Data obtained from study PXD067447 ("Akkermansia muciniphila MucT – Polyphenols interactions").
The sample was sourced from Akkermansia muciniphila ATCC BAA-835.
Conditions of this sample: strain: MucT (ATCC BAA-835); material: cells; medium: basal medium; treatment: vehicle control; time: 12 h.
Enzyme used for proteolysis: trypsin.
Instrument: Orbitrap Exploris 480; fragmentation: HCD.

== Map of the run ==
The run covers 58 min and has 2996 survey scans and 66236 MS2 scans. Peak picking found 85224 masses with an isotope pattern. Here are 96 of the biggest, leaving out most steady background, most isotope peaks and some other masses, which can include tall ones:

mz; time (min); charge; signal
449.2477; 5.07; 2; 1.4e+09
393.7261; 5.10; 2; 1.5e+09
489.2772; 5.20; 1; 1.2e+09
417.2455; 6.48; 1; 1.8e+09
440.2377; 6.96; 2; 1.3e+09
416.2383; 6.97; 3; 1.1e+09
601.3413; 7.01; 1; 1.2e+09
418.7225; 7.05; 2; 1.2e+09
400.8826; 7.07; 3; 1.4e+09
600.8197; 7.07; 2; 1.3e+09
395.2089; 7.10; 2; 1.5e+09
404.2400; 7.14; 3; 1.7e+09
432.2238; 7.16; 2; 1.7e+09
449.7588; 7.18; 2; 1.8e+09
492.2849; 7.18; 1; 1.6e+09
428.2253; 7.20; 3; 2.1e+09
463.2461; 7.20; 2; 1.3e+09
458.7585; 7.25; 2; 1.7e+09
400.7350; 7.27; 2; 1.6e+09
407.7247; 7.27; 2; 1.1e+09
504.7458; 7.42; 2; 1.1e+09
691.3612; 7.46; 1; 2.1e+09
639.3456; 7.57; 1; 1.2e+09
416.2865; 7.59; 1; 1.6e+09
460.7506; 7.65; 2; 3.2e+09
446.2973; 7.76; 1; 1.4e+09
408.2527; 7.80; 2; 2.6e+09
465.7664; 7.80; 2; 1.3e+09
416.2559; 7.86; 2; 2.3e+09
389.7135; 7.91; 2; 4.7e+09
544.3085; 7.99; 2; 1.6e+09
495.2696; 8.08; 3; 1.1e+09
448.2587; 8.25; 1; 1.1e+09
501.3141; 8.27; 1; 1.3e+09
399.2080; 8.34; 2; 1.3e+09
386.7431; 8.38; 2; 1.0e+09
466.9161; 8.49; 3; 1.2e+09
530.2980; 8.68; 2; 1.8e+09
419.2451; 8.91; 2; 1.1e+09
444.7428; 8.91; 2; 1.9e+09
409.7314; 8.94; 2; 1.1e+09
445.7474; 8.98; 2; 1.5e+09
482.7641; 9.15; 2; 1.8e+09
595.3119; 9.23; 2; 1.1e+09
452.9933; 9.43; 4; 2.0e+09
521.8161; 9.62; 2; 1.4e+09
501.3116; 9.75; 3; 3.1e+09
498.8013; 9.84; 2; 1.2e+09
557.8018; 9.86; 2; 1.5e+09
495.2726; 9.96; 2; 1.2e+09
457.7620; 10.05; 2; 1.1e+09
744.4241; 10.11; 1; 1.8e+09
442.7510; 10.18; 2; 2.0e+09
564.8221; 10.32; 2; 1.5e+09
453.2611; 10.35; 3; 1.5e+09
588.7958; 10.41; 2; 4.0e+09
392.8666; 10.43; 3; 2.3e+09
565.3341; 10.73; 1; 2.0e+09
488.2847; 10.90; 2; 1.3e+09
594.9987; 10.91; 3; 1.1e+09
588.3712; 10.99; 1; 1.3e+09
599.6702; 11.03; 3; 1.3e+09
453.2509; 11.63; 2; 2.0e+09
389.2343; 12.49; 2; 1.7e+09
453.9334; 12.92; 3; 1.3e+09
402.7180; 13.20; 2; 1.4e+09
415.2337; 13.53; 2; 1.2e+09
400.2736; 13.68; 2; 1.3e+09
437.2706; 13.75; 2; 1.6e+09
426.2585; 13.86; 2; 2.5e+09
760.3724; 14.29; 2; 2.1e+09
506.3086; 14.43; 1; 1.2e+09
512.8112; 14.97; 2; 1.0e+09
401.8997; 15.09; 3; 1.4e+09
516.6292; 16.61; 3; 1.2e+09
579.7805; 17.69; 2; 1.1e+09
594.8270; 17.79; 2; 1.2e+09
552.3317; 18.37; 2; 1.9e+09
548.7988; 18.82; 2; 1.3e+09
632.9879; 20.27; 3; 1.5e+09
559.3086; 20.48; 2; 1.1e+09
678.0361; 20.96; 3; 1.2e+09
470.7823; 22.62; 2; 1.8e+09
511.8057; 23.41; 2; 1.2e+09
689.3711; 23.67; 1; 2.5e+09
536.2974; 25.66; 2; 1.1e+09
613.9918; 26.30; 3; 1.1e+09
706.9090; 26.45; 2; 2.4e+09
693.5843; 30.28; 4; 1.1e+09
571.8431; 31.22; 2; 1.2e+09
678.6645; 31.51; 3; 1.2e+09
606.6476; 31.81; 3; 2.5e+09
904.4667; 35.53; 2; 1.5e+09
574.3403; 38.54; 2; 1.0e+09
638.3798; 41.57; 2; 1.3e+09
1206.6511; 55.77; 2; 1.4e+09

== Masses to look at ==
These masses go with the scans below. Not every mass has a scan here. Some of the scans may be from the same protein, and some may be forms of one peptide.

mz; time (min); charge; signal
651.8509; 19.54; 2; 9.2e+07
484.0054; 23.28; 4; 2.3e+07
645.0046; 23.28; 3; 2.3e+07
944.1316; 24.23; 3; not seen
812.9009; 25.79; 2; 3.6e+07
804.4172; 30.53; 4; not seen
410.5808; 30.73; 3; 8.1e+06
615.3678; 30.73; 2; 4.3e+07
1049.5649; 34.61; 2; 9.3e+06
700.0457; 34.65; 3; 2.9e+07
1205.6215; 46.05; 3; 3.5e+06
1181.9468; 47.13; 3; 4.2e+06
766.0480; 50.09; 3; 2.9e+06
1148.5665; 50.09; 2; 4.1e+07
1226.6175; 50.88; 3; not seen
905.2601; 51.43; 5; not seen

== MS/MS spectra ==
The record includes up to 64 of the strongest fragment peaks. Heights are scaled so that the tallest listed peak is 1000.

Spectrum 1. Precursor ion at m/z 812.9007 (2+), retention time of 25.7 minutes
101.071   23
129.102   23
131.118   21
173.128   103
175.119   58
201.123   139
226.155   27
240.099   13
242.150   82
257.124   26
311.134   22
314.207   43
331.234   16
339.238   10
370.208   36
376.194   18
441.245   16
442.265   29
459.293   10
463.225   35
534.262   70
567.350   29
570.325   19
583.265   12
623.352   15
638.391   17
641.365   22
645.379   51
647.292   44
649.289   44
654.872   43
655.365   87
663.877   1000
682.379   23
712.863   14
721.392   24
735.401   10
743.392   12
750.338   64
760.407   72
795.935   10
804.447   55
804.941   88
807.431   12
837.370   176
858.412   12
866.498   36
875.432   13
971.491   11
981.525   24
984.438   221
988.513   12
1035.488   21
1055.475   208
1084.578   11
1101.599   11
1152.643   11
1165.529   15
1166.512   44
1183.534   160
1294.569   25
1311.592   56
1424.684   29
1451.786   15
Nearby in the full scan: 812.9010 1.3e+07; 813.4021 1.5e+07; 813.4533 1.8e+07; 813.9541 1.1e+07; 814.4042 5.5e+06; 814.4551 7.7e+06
Suggested sequence: TVLQQAFSTDASSNR
ID confidence: 99%
Other possibilities: none
Ion assignments: 175.119 y1 | 376.194 y3 | 463.225 y4 | 534.262 y5 | 649.289 y6 | 750.338 y7 | 837.370 y8 | 984.438 y9 | 1055.475 y10 | 1183.534 y11 | 1311.592 y12 | 1424.684 y13 | 201.123 b2 | 314.207 b3 | 442.265 b4 | 570.325 b5 | 641.365 b6 | 1165.529 y11-H2O | 1166.512 y11-NH3 | 583.265 y11-H2O^2 | 1294.569 y12-NH3 | 647.292 y12-H2O^2 | 623.352 b6-H2O | 173.128 a2 | 242.150 LQ internal | 257.124 QQ internal | 370.208 LQQ internal | 441.245 LQQA internal | 101.071 imm. Q
Another precursor seems to contribute: AIDPKLIDDLNSRR (2+, m/z 813.45): 638.391 b6 | 645.379 y5 | 760.407 y6 | 866.498 b8 | 875.432 y7 | 981.525 b9 | 988.513 y8 | 1101.599 y9 | 1451.786 b13

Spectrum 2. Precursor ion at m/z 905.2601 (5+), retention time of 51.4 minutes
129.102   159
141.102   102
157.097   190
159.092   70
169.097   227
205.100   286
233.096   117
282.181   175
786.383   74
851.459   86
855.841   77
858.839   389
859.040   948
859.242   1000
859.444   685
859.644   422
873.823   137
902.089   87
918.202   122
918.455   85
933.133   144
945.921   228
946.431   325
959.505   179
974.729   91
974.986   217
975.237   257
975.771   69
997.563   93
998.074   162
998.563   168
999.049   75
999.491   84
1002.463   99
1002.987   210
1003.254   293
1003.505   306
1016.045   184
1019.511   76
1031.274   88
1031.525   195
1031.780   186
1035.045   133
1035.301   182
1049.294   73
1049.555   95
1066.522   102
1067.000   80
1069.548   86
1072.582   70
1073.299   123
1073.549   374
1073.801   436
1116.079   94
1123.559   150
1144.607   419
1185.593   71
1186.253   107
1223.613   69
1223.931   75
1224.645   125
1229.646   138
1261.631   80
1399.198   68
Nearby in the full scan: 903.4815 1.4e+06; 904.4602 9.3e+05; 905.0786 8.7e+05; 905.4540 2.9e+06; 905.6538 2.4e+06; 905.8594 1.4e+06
Suggested sequence: TMPAILNLNWGAWEKPLVDQIKLPAEMWERNEGTNEEAK
ID confidence: 60%
Other possibilities: none of these, probability 40%
Ion assignments: 945.921 y16^2 | 1002.463 y17^2 | 1066.522 y18^2 | 1399.198 y24^2 | 933.133 y24^3 | 1123.559 y29^3 | 1185.593 y30^3 | 1223.613 y31^3 | 858.839 y37^5 | 233.096 b2 | 129.102 y1-H2O | 959.505 b17-H2O^2 | 205.100 a2 | 159.092 imm. W | 859.040 y37^5 isotope | 859.242 y37^5 2nd isotope | 859.444 y37^5 3rd isotope | 946.431 y16^2 isotope

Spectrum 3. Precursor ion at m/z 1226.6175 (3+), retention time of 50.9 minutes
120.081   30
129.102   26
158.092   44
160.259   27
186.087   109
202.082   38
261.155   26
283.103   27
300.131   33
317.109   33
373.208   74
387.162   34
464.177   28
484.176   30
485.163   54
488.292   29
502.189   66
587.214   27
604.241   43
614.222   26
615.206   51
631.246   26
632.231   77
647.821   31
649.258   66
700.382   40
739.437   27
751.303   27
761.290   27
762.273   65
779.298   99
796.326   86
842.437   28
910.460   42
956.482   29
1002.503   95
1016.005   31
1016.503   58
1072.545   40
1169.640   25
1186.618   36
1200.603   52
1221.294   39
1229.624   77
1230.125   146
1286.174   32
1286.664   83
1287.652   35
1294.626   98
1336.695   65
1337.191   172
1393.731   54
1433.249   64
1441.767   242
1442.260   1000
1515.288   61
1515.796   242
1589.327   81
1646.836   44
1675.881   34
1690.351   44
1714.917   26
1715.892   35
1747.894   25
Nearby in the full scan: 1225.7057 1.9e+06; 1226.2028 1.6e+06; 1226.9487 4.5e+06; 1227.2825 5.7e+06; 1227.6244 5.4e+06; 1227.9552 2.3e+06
Suggested sequence: NANSDFFPITISNILSNDGTRLSPFGGPGAEQVNK
ID confidence: 99%
Other possibilities: none
Ion assignments: 261.155 y2 | 488.292 y4 | 842.437 y8 | 956.482 y10 | 1200.603 y12 | 1287.652 y13 | 1714.917 y17 | 1016.005 y20^2 | 1072.545 y21^2 | 1229.624 y24^2 | 1286.174 y25^2 | 1336.695 y26^2 | 1441.767 y28^2 | 1515.288 y29^2 | 186.087 b2 | 300.131 b3 | 387.162 b4 | 502.189 b5 | 649.258 b6 | 796.326 b7 | 129.102 y1-H2O | 1433.249 y28-NH3^2 | 283.103 b3-NH3 | 484.176 b5-H2O | 485.163 b5-NH3 | 631.246 b6-H2O | 632.231 b6-NH3 | 779.298 b7-NH3 | 158.092 a2 | 317.109 NSD internal | 464.177 NSDF internal | 120.081 imm. F | 1016.503 y20^2 isotope | 1230.125 y24^2 isotope | 1286.664 y25^2 isotope | 1337.191 y26^2 isotope

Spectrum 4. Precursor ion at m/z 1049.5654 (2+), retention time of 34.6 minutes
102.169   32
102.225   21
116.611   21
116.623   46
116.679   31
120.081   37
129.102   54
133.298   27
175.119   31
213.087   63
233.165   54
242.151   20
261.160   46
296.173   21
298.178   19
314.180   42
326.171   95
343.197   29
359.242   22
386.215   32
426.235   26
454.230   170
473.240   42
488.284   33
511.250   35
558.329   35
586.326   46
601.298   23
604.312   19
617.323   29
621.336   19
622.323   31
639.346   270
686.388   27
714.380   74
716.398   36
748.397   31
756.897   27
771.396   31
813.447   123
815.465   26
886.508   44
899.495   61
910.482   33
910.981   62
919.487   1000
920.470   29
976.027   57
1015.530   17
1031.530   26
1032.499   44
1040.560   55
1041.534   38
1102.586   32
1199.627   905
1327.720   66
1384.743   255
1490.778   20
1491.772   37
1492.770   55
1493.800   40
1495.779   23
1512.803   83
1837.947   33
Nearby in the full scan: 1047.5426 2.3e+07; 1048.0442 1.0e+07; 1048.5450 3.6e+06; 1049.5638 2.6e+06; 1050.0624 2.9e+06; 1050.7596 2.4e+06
Suggested sequence: FLPDLQGKPSEAVVEELAR
ID confidence: 99%
Other possibilities: none
Ion assignments: 175.119 y1 | 359.242 y3 | 488.284 y4 | 617.323 y5 | 716.398 y6 | 815.465 y7 | 886.508 y8 | 1015.530 y9 | 1102.586 y10 | 1199.627 y11 | 1327.720 y12 | 1384.743 y13 | 1512.803 y14 | 756.897 y14^2 | 813.447 y15^2 | 1837.947 y17 | 919.487 y17^2 | 976.027 y18^2 | 261.160 b2 | 473.240 b4 | 586.326 b5 | 714.380 b6 | 771.396 b7 | 899.495 b8 | 1495.779 y14-NH3 | 748.397 y14-NH3^2 | 910.482 y17-H2O^2 | 910.981 y17-NH3^2 | 233.165 a2 | 558.329 a5 | 686.388 a6 | 1040.560 parent-H2O^2 | 213.087 PD internal | 242.151 LQ internal | 314.180 QGK internal | 326.171 LPD internal | 454.230 PDLQ internal | 511.250 PDLQG internal | 639.346 PDLQGK internal | 120.081 imm. F

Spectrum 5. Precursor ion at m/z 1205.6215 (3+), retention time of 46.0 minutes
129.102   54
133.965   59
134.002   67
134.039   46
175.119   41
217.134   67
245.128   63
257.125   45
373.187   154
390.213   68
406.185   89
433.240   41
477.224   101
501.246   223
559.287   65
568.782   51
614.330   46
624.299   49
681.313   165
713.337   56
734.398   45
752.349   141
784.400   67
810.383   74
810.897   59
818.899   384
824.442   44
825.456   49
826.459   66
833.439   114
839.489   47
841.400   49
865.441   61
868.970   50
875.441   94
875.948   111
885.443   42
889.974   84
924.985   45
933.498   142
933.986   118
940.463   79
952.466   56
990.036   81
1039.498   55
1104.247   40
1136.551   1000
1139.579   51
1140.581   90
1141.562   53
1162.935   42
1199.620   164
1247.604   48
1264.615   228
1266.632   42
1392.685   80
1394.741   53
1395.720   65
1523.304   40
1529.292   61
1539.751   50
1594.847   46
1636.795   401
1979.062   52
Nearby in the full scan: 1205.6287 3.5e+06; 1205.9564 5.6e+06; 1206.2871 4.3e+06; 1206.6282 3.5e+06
Suggested sequence: LSPFGGPGAEQVNKIVAAELPFQQPSSLAGFAGC[Propionamide]R
ID confidence: 70%
Other possibilities: none of these, probability 30%
Ion assignments: 175.119 y1 | 406.185 y3 | 477.224 y4 | 624.299 y5 | 681.313 y6 | 752.349 y7 | 865.441 y8 | 952.466 y9 | 1039.498 y10 | 1136.551 y11 | 568.782 y11^2 | 1264.615 y12 | 1392.685 y13 | 1539.751 y14 | 1636.795 y15 | 818.899 y15^2 | 875.441 y16^2 | 559.287 b6 | 784.400 b9 | 1140.581 b12 | 1594.847 b16 | 833.439 b17^2 | 868.970 b18^2 | 933.498 b19^2 | 1979.062 b20 | 990.036 b20^2 | 1247.604 y12-NH3 | 810.383 y15-NH3^2 | 824.442 b17-H2O^2 | 924.985 b19-NH3^2 | 1199.620 parent-H2O^3 | 217.134 PF-CO internal | 245.128 PF internal | 257.125 QQ internal | 373.187 PFQ internal | 501.246 PFQQ internal | 875.948 y16^2 isotope

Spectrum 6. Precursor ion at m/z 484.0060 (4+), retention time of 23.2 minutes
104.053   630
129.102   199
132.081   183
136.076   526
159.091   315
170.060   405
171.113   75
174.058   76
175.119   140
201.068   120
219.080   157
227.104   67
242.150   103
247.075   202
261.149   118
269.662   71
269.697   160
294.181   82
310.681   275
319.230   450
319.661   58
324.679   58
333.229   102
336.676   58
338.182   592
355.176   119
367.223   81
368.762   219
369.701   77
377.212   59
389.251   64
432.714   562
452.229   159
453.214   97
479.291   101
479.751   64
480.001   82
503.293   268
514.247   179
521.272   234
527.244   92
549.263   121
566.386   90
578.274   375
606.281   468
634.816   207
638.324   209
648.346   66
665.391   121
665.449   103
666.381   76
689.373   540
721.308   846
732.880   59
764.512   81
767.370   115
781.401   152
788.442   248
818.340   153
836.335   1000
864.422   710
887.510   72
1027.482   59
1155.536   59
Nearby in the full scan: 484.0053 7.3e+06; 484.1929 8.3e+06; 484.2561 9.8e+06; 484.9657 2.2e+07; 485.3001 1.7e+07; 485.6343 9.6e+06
Suggested sequence: WGKPPVIGAYPEGKDYR
ID confidence: 99%
Other possibilities: none
Ion assignments: 175.119 y1 | 338.182 y2 | 453.214 y3 | 227.104 y3^2 | 638.324 y5 | 319.661 y5^2 | 767.370 y6 | 864.422 y7 | 432.714 y7^2 | 1027.482 y8 | 514.247 y8^2 | 1155.536 y10 | 578.274 y10^2 | 634.816 y11^2 | 732.880 y13^2 | 781.401 y14^2 | 521.272 y14^3 | 648.346 b12^2 | 355.176 b3-NH3 | 452.229 b4-NH3 | 324.679 b6-NH3^2 | 479.751 parent-NH3^4 | 242.150 IGA internal | 294.181 PPV internal | 527.244 PEGKD internal | 136.076 imm. Y | 159.091 imm. W | 480.001 parent-NH3^4 isotope
Another precursor seems to contribute: ARKPIVVWNITR (3+, m/z 484.97): 389.251 y3 | 503.293 y4 | 665.449 b6 | 689.373 y5 | 764.512 b7 | 788.442 y6 | 887.510 y7

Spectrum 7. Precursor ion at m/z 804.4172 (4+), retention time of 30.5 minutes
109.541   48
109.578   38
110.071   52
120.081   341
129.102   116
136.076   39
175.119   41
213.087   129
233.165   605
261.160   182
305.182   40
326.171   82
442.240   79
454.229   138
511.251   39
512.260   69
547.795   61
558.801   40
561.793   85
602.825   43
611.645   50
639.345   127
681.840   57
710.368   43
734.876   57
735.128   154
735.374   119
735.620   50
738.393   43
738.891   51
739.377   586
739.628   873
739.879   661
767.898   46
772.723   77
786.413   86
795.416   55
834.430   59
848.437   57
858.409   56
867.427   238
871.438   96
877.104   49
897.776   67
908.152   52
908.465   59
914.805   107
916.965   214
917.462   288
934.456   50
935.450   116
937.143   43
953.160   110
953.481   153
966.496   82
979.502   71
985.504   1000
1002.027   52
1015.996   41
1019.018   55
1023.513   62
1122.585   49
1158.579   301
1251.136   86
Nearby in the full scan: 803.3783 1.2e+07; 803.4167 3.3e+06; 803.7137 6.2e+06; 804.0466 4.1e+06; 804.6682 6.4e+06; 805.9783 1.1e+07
Suggested sequence: FLPDLQGKPSEAVVEELARTDEGYKHASK
ID confidence: 99%
Other possibilities: none
Ion assignments: 305.182 y3 | 442.240 y4 | 681.840 y12^2 | 738.393 y13^2 | 867.427 y15^2 | 916.965 y16^2 | 611.645 y16^3 | 966.496 y17^2 | 1002.027 y18^2 | 1158.579 y21^2 | 772.723 y21^3 | 1251.136 y23^2 | 834.430 y23^3 | 877.104 y24^3 | 914.805 y25^3 | 953.160 y26^3 | 985.504 y27^3 | 739.377 y27^4 | 261.160 b2 | 1023.513 b28^3 | 129.102 y1-H2O | 858.409 y15-H2O^2 | 908.465 y16-NH3^2 | 233.165 a2 | 213.087 PD internal | 326.171 LPD internal | 454.229 PDLQ internal | 511.251 PDLQG internal | 639.345 PDLQGK internal | 110.071 imm. H | 120.081 imm. F | 136.076 imm. Y | 738.891 y13^2 isotope | 739.628 y27^4 isotope | 739.879 y27^4 2nd isotope | 917.462 y16^2 isotope

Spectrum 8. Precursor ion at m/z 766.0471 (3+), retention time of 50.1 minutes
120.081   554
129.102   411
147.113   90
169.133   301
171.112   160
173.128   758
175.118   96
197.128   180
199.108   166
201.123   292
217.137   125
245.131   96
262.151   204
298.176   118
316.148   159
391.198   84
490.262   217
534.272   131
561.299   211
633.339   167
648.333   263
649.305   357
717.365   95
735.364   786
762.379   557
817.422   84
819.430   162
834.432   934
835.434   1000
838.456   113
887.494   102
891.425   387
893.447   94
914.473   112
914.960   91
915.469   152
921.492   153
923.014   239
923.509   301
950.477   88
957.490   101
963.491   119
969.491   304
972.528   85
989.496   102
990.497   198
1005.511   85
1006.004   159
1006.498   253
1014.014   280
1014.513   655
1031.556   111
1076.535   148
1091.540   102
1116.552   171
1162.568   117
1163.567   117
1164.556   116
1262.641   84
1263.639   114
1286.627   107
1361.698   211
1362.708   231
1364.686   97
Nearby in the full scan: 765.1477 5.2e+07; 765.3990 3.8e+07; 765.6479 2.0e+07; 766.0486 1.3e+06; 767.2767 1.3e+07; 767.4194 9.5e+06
Suggested sequence: NANSDFFPITISNILSNDGTR
ID confidence: 90%
Other possibilities: none
Ion assignments: 175.118 y1 | 762.379 y7 | 989.496 y9 | 1076.535 y10 | 1091.540 y20^2 | 316.148 y6-H2O^2 | 990.497 y18-NH3^2 | 120.081 imm. F
Another precursor seems to contribute: SLDAYLRMPDVVKFFENPVVSSAVESR (4+, m/z 764.65): 201.123 b2 | 262.151 y2 | 490.262 y4 | 561.299 y5 | 648.333 y6 | 735.364 y7 | 819.430 b7 | 834.432 y8 | 950.477 b8

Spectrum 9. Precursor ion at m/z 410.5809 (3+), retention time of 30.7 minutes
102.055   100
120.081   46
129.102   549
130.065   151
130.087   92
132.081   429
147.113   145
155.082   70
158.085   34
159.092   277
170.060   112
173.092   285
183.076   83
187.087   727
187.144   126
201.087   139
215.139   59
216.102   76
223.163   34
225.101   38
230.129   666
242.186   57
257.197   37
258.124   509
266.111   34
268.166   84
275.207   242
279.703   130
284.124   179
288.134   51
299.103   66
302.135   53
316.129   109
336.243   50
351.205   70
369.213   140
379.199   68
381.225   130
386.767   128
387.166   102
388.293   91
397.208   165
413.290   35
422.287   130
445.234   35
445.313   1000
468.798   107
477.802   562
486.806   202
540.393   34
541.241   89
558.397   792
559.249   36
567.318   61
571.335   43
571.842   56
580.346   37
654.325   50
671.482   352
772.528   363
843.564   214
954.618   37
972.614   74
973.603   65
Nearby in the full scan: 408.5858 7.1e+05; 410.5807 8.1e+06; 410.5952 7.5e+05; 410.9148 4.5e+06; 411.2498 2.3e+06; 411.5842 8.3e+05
Suggested sequence: AWEATLLGLKK
ID confidence: 99%
Other possibilities: none
Ion assignments: 147.113 y1 | 275.207 y2 | 388.293 y3 | 445.313 y4 | 223.163 y4^2 | 558.397 y5 | 279.703 y5^2 | 671.482 y6 | 336.243 y6^2 | 772.528 y7 | 386.767 y7^2 | 843.564 y8 | 422.287 y8^2 | 972.614 y9 | 486.806 y9^2 | 258.124 b2 | 387.166 b3 | 559.249 b5 | 129.102 y1-H2O | 130.087 y1-NH3 | 257.197 y2-H2O | 477.802 y9-H2O^2 | 571.335 y10-NH3^2 | 541.241 b5-H2O | 654.325 b6-H2O | 230.129 a2 | 155.082 AT-H2O internal | 173.092 AT internal | 183.076 EA-H2O internal | 187.144 TL-CO internal | 201.087 EA internal | 215.139 TL internal | 242.186 LK internal | 284.124 EAT-H2O internal | 288.134 WE-CO internal | 302.135 EAT internal | 316.129 WE internal | 102.055 imm. E | 159.092 imm. W | 571.842 y10-NH3^2 isotope

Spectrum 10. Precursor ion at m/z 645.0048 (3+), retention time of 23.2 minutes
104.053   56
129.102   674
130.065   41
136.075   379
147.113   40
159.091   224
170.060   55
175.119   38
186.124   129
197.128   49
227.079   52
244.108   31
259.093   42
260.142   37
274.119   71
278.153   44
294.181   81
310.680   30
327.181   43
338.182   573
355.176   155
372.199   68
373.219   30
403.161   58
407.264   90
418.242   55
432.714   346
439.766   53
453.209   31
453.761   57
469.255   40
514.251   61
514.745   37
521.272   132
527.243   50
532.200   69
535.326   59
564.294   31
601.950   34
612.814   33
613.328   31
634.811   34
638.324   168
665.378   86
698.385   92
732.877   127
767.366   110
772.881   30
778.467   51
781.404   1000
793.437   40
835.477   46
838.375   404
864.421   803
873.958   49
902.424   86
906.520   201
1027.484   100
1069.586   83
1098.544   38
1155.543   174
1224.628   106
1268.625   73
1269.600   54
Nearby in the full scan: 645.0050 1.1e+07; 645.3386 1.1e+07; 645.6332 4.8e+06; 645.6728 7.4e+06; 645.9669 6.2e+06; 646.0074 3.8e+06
The same neutral mass as scan 6, at another charge and at about the same time. The peaks in common include that scan's y7^2, y8, y8^2, y10, y11^2, y13^2, y14^2 and y14^3.
Suggested sequence: WGKPPVIGAYPEGKDYR
ID confidence: 99%
Other possibilities: none
Ion assignments: 175.119 y1 | 338.182 y2 | 453.209 y3 | 638.324 y5 | 767.366 y6 | 864.421 y7 | 432.714 y7^2 | 1027.484 y8 | 514.251 y8^2 | 1155.543 y10 | 1268.625 y11 | 634.811 y11^2 | 732.877 y13^2 | 781.404 y14^2 | 521.272 y14^3 | 873.958 y16^2 | 244.108 b2 | 372.199 b3 | 469.255 b4 | 665.378 b6 | 778.467 b7 | 835.477 b8 | 418.242 b8^2 | 906.520 b9 | 453.761 b9^2 | 1069.586 b10 | 355.176 b3-NH3 | 186.124 GK internal | 197.128 PV internal | 294.181 PPV internal | 407.264 PPVI internal | 527.243 PEGKD internal | 535.326 PPVIGA internal | 136.075 imm. Y | 159.091 imm. W

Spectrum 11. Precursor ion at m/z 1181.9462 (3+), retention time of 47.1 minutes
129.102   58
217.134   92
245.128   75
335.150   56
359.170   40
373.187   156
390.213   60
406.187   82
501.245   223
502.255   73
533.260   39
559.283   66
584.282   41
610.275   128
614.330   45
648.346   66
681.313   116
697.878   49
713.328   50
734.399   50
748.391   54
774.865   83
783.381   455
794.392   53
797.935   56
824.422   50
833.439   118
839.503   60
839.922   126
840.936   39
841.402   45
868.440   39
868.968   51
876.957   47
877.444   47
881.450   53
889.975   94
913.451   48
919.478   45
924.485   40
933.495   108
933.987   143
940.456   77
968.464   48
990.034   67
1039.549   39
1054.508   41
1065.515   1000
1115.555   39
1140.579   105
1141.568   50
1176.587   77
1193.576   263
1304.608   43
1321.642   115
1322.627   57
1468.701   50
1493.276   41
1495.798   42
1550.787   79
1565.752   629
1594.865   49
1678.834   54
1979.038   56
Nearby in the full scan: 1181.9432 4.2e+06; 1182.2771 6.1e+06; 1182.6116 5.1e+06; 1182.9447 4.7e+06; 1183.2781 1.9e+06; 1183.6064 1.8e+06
Suggested sequence: LSPFGGPGAEQVNKIVAAELPFQQPSSLAGFAGCR
ID confidence: 99%
Other possibilities: none
Ion assignments: 335.150 y3 | 406.187 y4 | 610.275 y6 | 681.313 y7 | 794.392 y8 | 968.464 y10 | 1065.515 y11 | 533.260 y11^2 | 1193.576 y12 | 1321.642 y13 | 1468.701 y14 | 1565.752 y15 | 783.381 y15^2 | 1678.834 y16 | 839.922 y16^2 | 1493.276 y29^2 | 559.283 b6 | 913.451 b10 | 1140.579 b12 | 1495.798 b15 | 748.391 b15^2 | 1594.865 b16 | 797.935 b16^2 | 833.439 b17^2 | 868.968 b18^2 | 933.495 b19^2 | 1979.038 b20 | 990.034 b20^2 | 1304.608 y13-NH3 | 774.865 y15-NH3^2 | 924.485 b19-H2O^2 | 217.134 PF-CO internal | 245.128 PF internal | 359.170 PFGG internal | 373.187 PFQ internal | 501.245 PFQQ internal

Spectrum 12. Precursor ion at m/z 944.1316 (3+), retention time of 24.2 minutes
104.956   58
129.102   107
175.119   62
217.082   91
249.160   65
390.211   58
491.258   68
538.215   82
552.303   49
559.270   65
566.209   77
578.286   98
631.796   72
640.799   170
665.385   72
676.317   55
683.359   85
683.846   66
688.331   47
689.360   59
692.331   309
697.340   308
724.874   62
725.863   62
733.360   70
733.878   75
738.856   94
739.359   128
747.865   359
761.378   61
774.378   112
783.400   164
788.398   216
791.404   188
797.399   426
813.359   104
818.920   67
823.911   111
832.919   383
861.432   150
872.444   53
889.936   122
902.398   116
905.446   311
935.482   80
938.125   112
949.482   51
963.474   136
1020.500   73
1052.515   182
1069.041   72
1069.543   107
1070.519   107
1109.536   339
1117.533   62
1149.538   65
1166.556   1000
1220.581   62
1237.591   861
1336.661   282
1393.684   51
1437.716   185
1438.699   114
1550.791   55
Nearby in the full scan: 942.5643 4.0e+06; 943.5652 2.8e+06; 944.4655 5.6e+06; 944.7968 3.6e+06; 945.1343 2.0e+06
Suggested sequence: TDEGYKHASKYLTVAGGFNVNSTSQR
ID confidence: 99%
Other possibilities: none
Ion assignments: 175.119 y1 | 390.211 y3 | 491.258 y4 | 578.286 y5 | 692.331 y6 | 791.404 y7 | 905.446 y8 | 1052.515 y9 | 1109.536 y10 | 1166.556 y11 | 1237.591 y12 | 1336.661 y13 | 1437.716 y14 | 1550.791 y15 | 1069.041 y20^2 | 217.082 b2 | 566.209 b5 | 902.398 b8 | 1117.533 b10 | 559.270 b10^2 | 640.799 b11^2 | 1393.684 b12 | 697.340 b12^2 | 747.865 b13^2 | 797.399 b14^2 | 832.919 b15^2 | 861.432 b16^2 | 889.936 b17^2 | 963.474 b18^2 | 1020.500 b19^2 | 774.378 y7-NH3 | 1149.538 y11-NH3 | 1220.581 y12-NH3 | 813.359 b7-H2O | 631.796 b11-H2O^2 | 688.331 b12-H2O^2 | 738.856 b13-H2O^2 | 739.359 b13-NH3^2 | 788.398 b14-H2O^2 | 823.911 b15-H2O^2 | 538.215 a5 | 938.125 parent-H2O^3 | 1069.543 y20^2 isotope

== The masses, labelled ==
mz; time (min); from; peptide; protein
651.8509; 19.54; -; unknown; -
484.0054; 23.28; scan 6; WGKPPVIGAYPEGKDYR; Verru_Chthon cassette protein A (B2ULX2)
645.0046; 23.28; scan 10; WGKPPVIGAYPEGKDYR; Verru_Chthon cassette protein A (B2ULX2)
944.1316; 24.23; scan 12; TDEGYKHASKYLTVAGGFNVNSTSQR; Verru_Chthon cassette protein A (B2ULX2)
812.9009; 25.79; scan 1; TVLQQAFSTDASSNR; Verru_Chthon cassette protein A (B2ULX2)
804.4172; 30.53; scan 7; FLPDLQGKPSEAVVEELARTDEGYKHASK; Verru_Chthon cassette protein A (B2ULX2)
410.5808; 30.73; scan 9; AWEATLLGLKK; Verru_Chthon cassette protein A (B2ULX2)
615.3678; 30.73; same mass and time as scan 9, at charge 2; AWEATLLGLKK; Verru_Chthon cassette protein A (B2ULX2)
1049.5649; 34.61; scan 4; FLPDLQGKPSEAVVEELAR; Verru_Chthon cassette protein A (B2ULX2)
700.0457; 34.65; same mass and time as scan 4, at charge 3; FLPDLQGKPSEAVVEELAR; Verru_Chthon cassette protein A (B2ULX2)
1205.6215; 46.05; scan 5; LSPFGGPGAEQVNKIVAAELPFQQPSSLAGFAGC[Propionamide]R (uncertain); Verru_Chthon cassette protein A (B2ULX2), if the peptide is right
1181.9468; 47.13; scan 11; LSPFGGPGAEQVNKIVAAELPFQQPSSLAGFAGCR; Verru_Chthon cassette protein A (B2ULX2)
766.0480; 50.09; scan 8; NANSDFFPITISNILSNDGTR; Verru_Chthon cassette protein A (B2ULX2)
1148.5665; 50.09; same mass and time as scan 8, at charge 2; NANSDFFPITISNILSNDGTR; Verru_Chthon cassette protein A (B2ULX2)
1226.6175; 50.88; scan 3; NANSDFFPITISNILSNDGTRLSPFGGPGAEQVNK; Verru_Chthon cassette protein A (B2ULX2)
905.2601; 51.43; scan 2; TMPAILNLNWGAWEKPLVDQIKLPAEMWERNEGTNEEAK (uncertain); Verru_Chthon cassette protein A (B2ULX2), if the peptide is right

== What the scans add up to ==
- Scans 1, 3, 4, 6, 7, 8, 9, 10, 11 and 12: 9 peptides of Verru_Chthon cassette protein A (Amuc_0172, B2ULX2). These scans cover residues 770-786, 821-876, 971-985 and 994-1049 of its 1299 residues. Scans 2 and 5 may belong here too.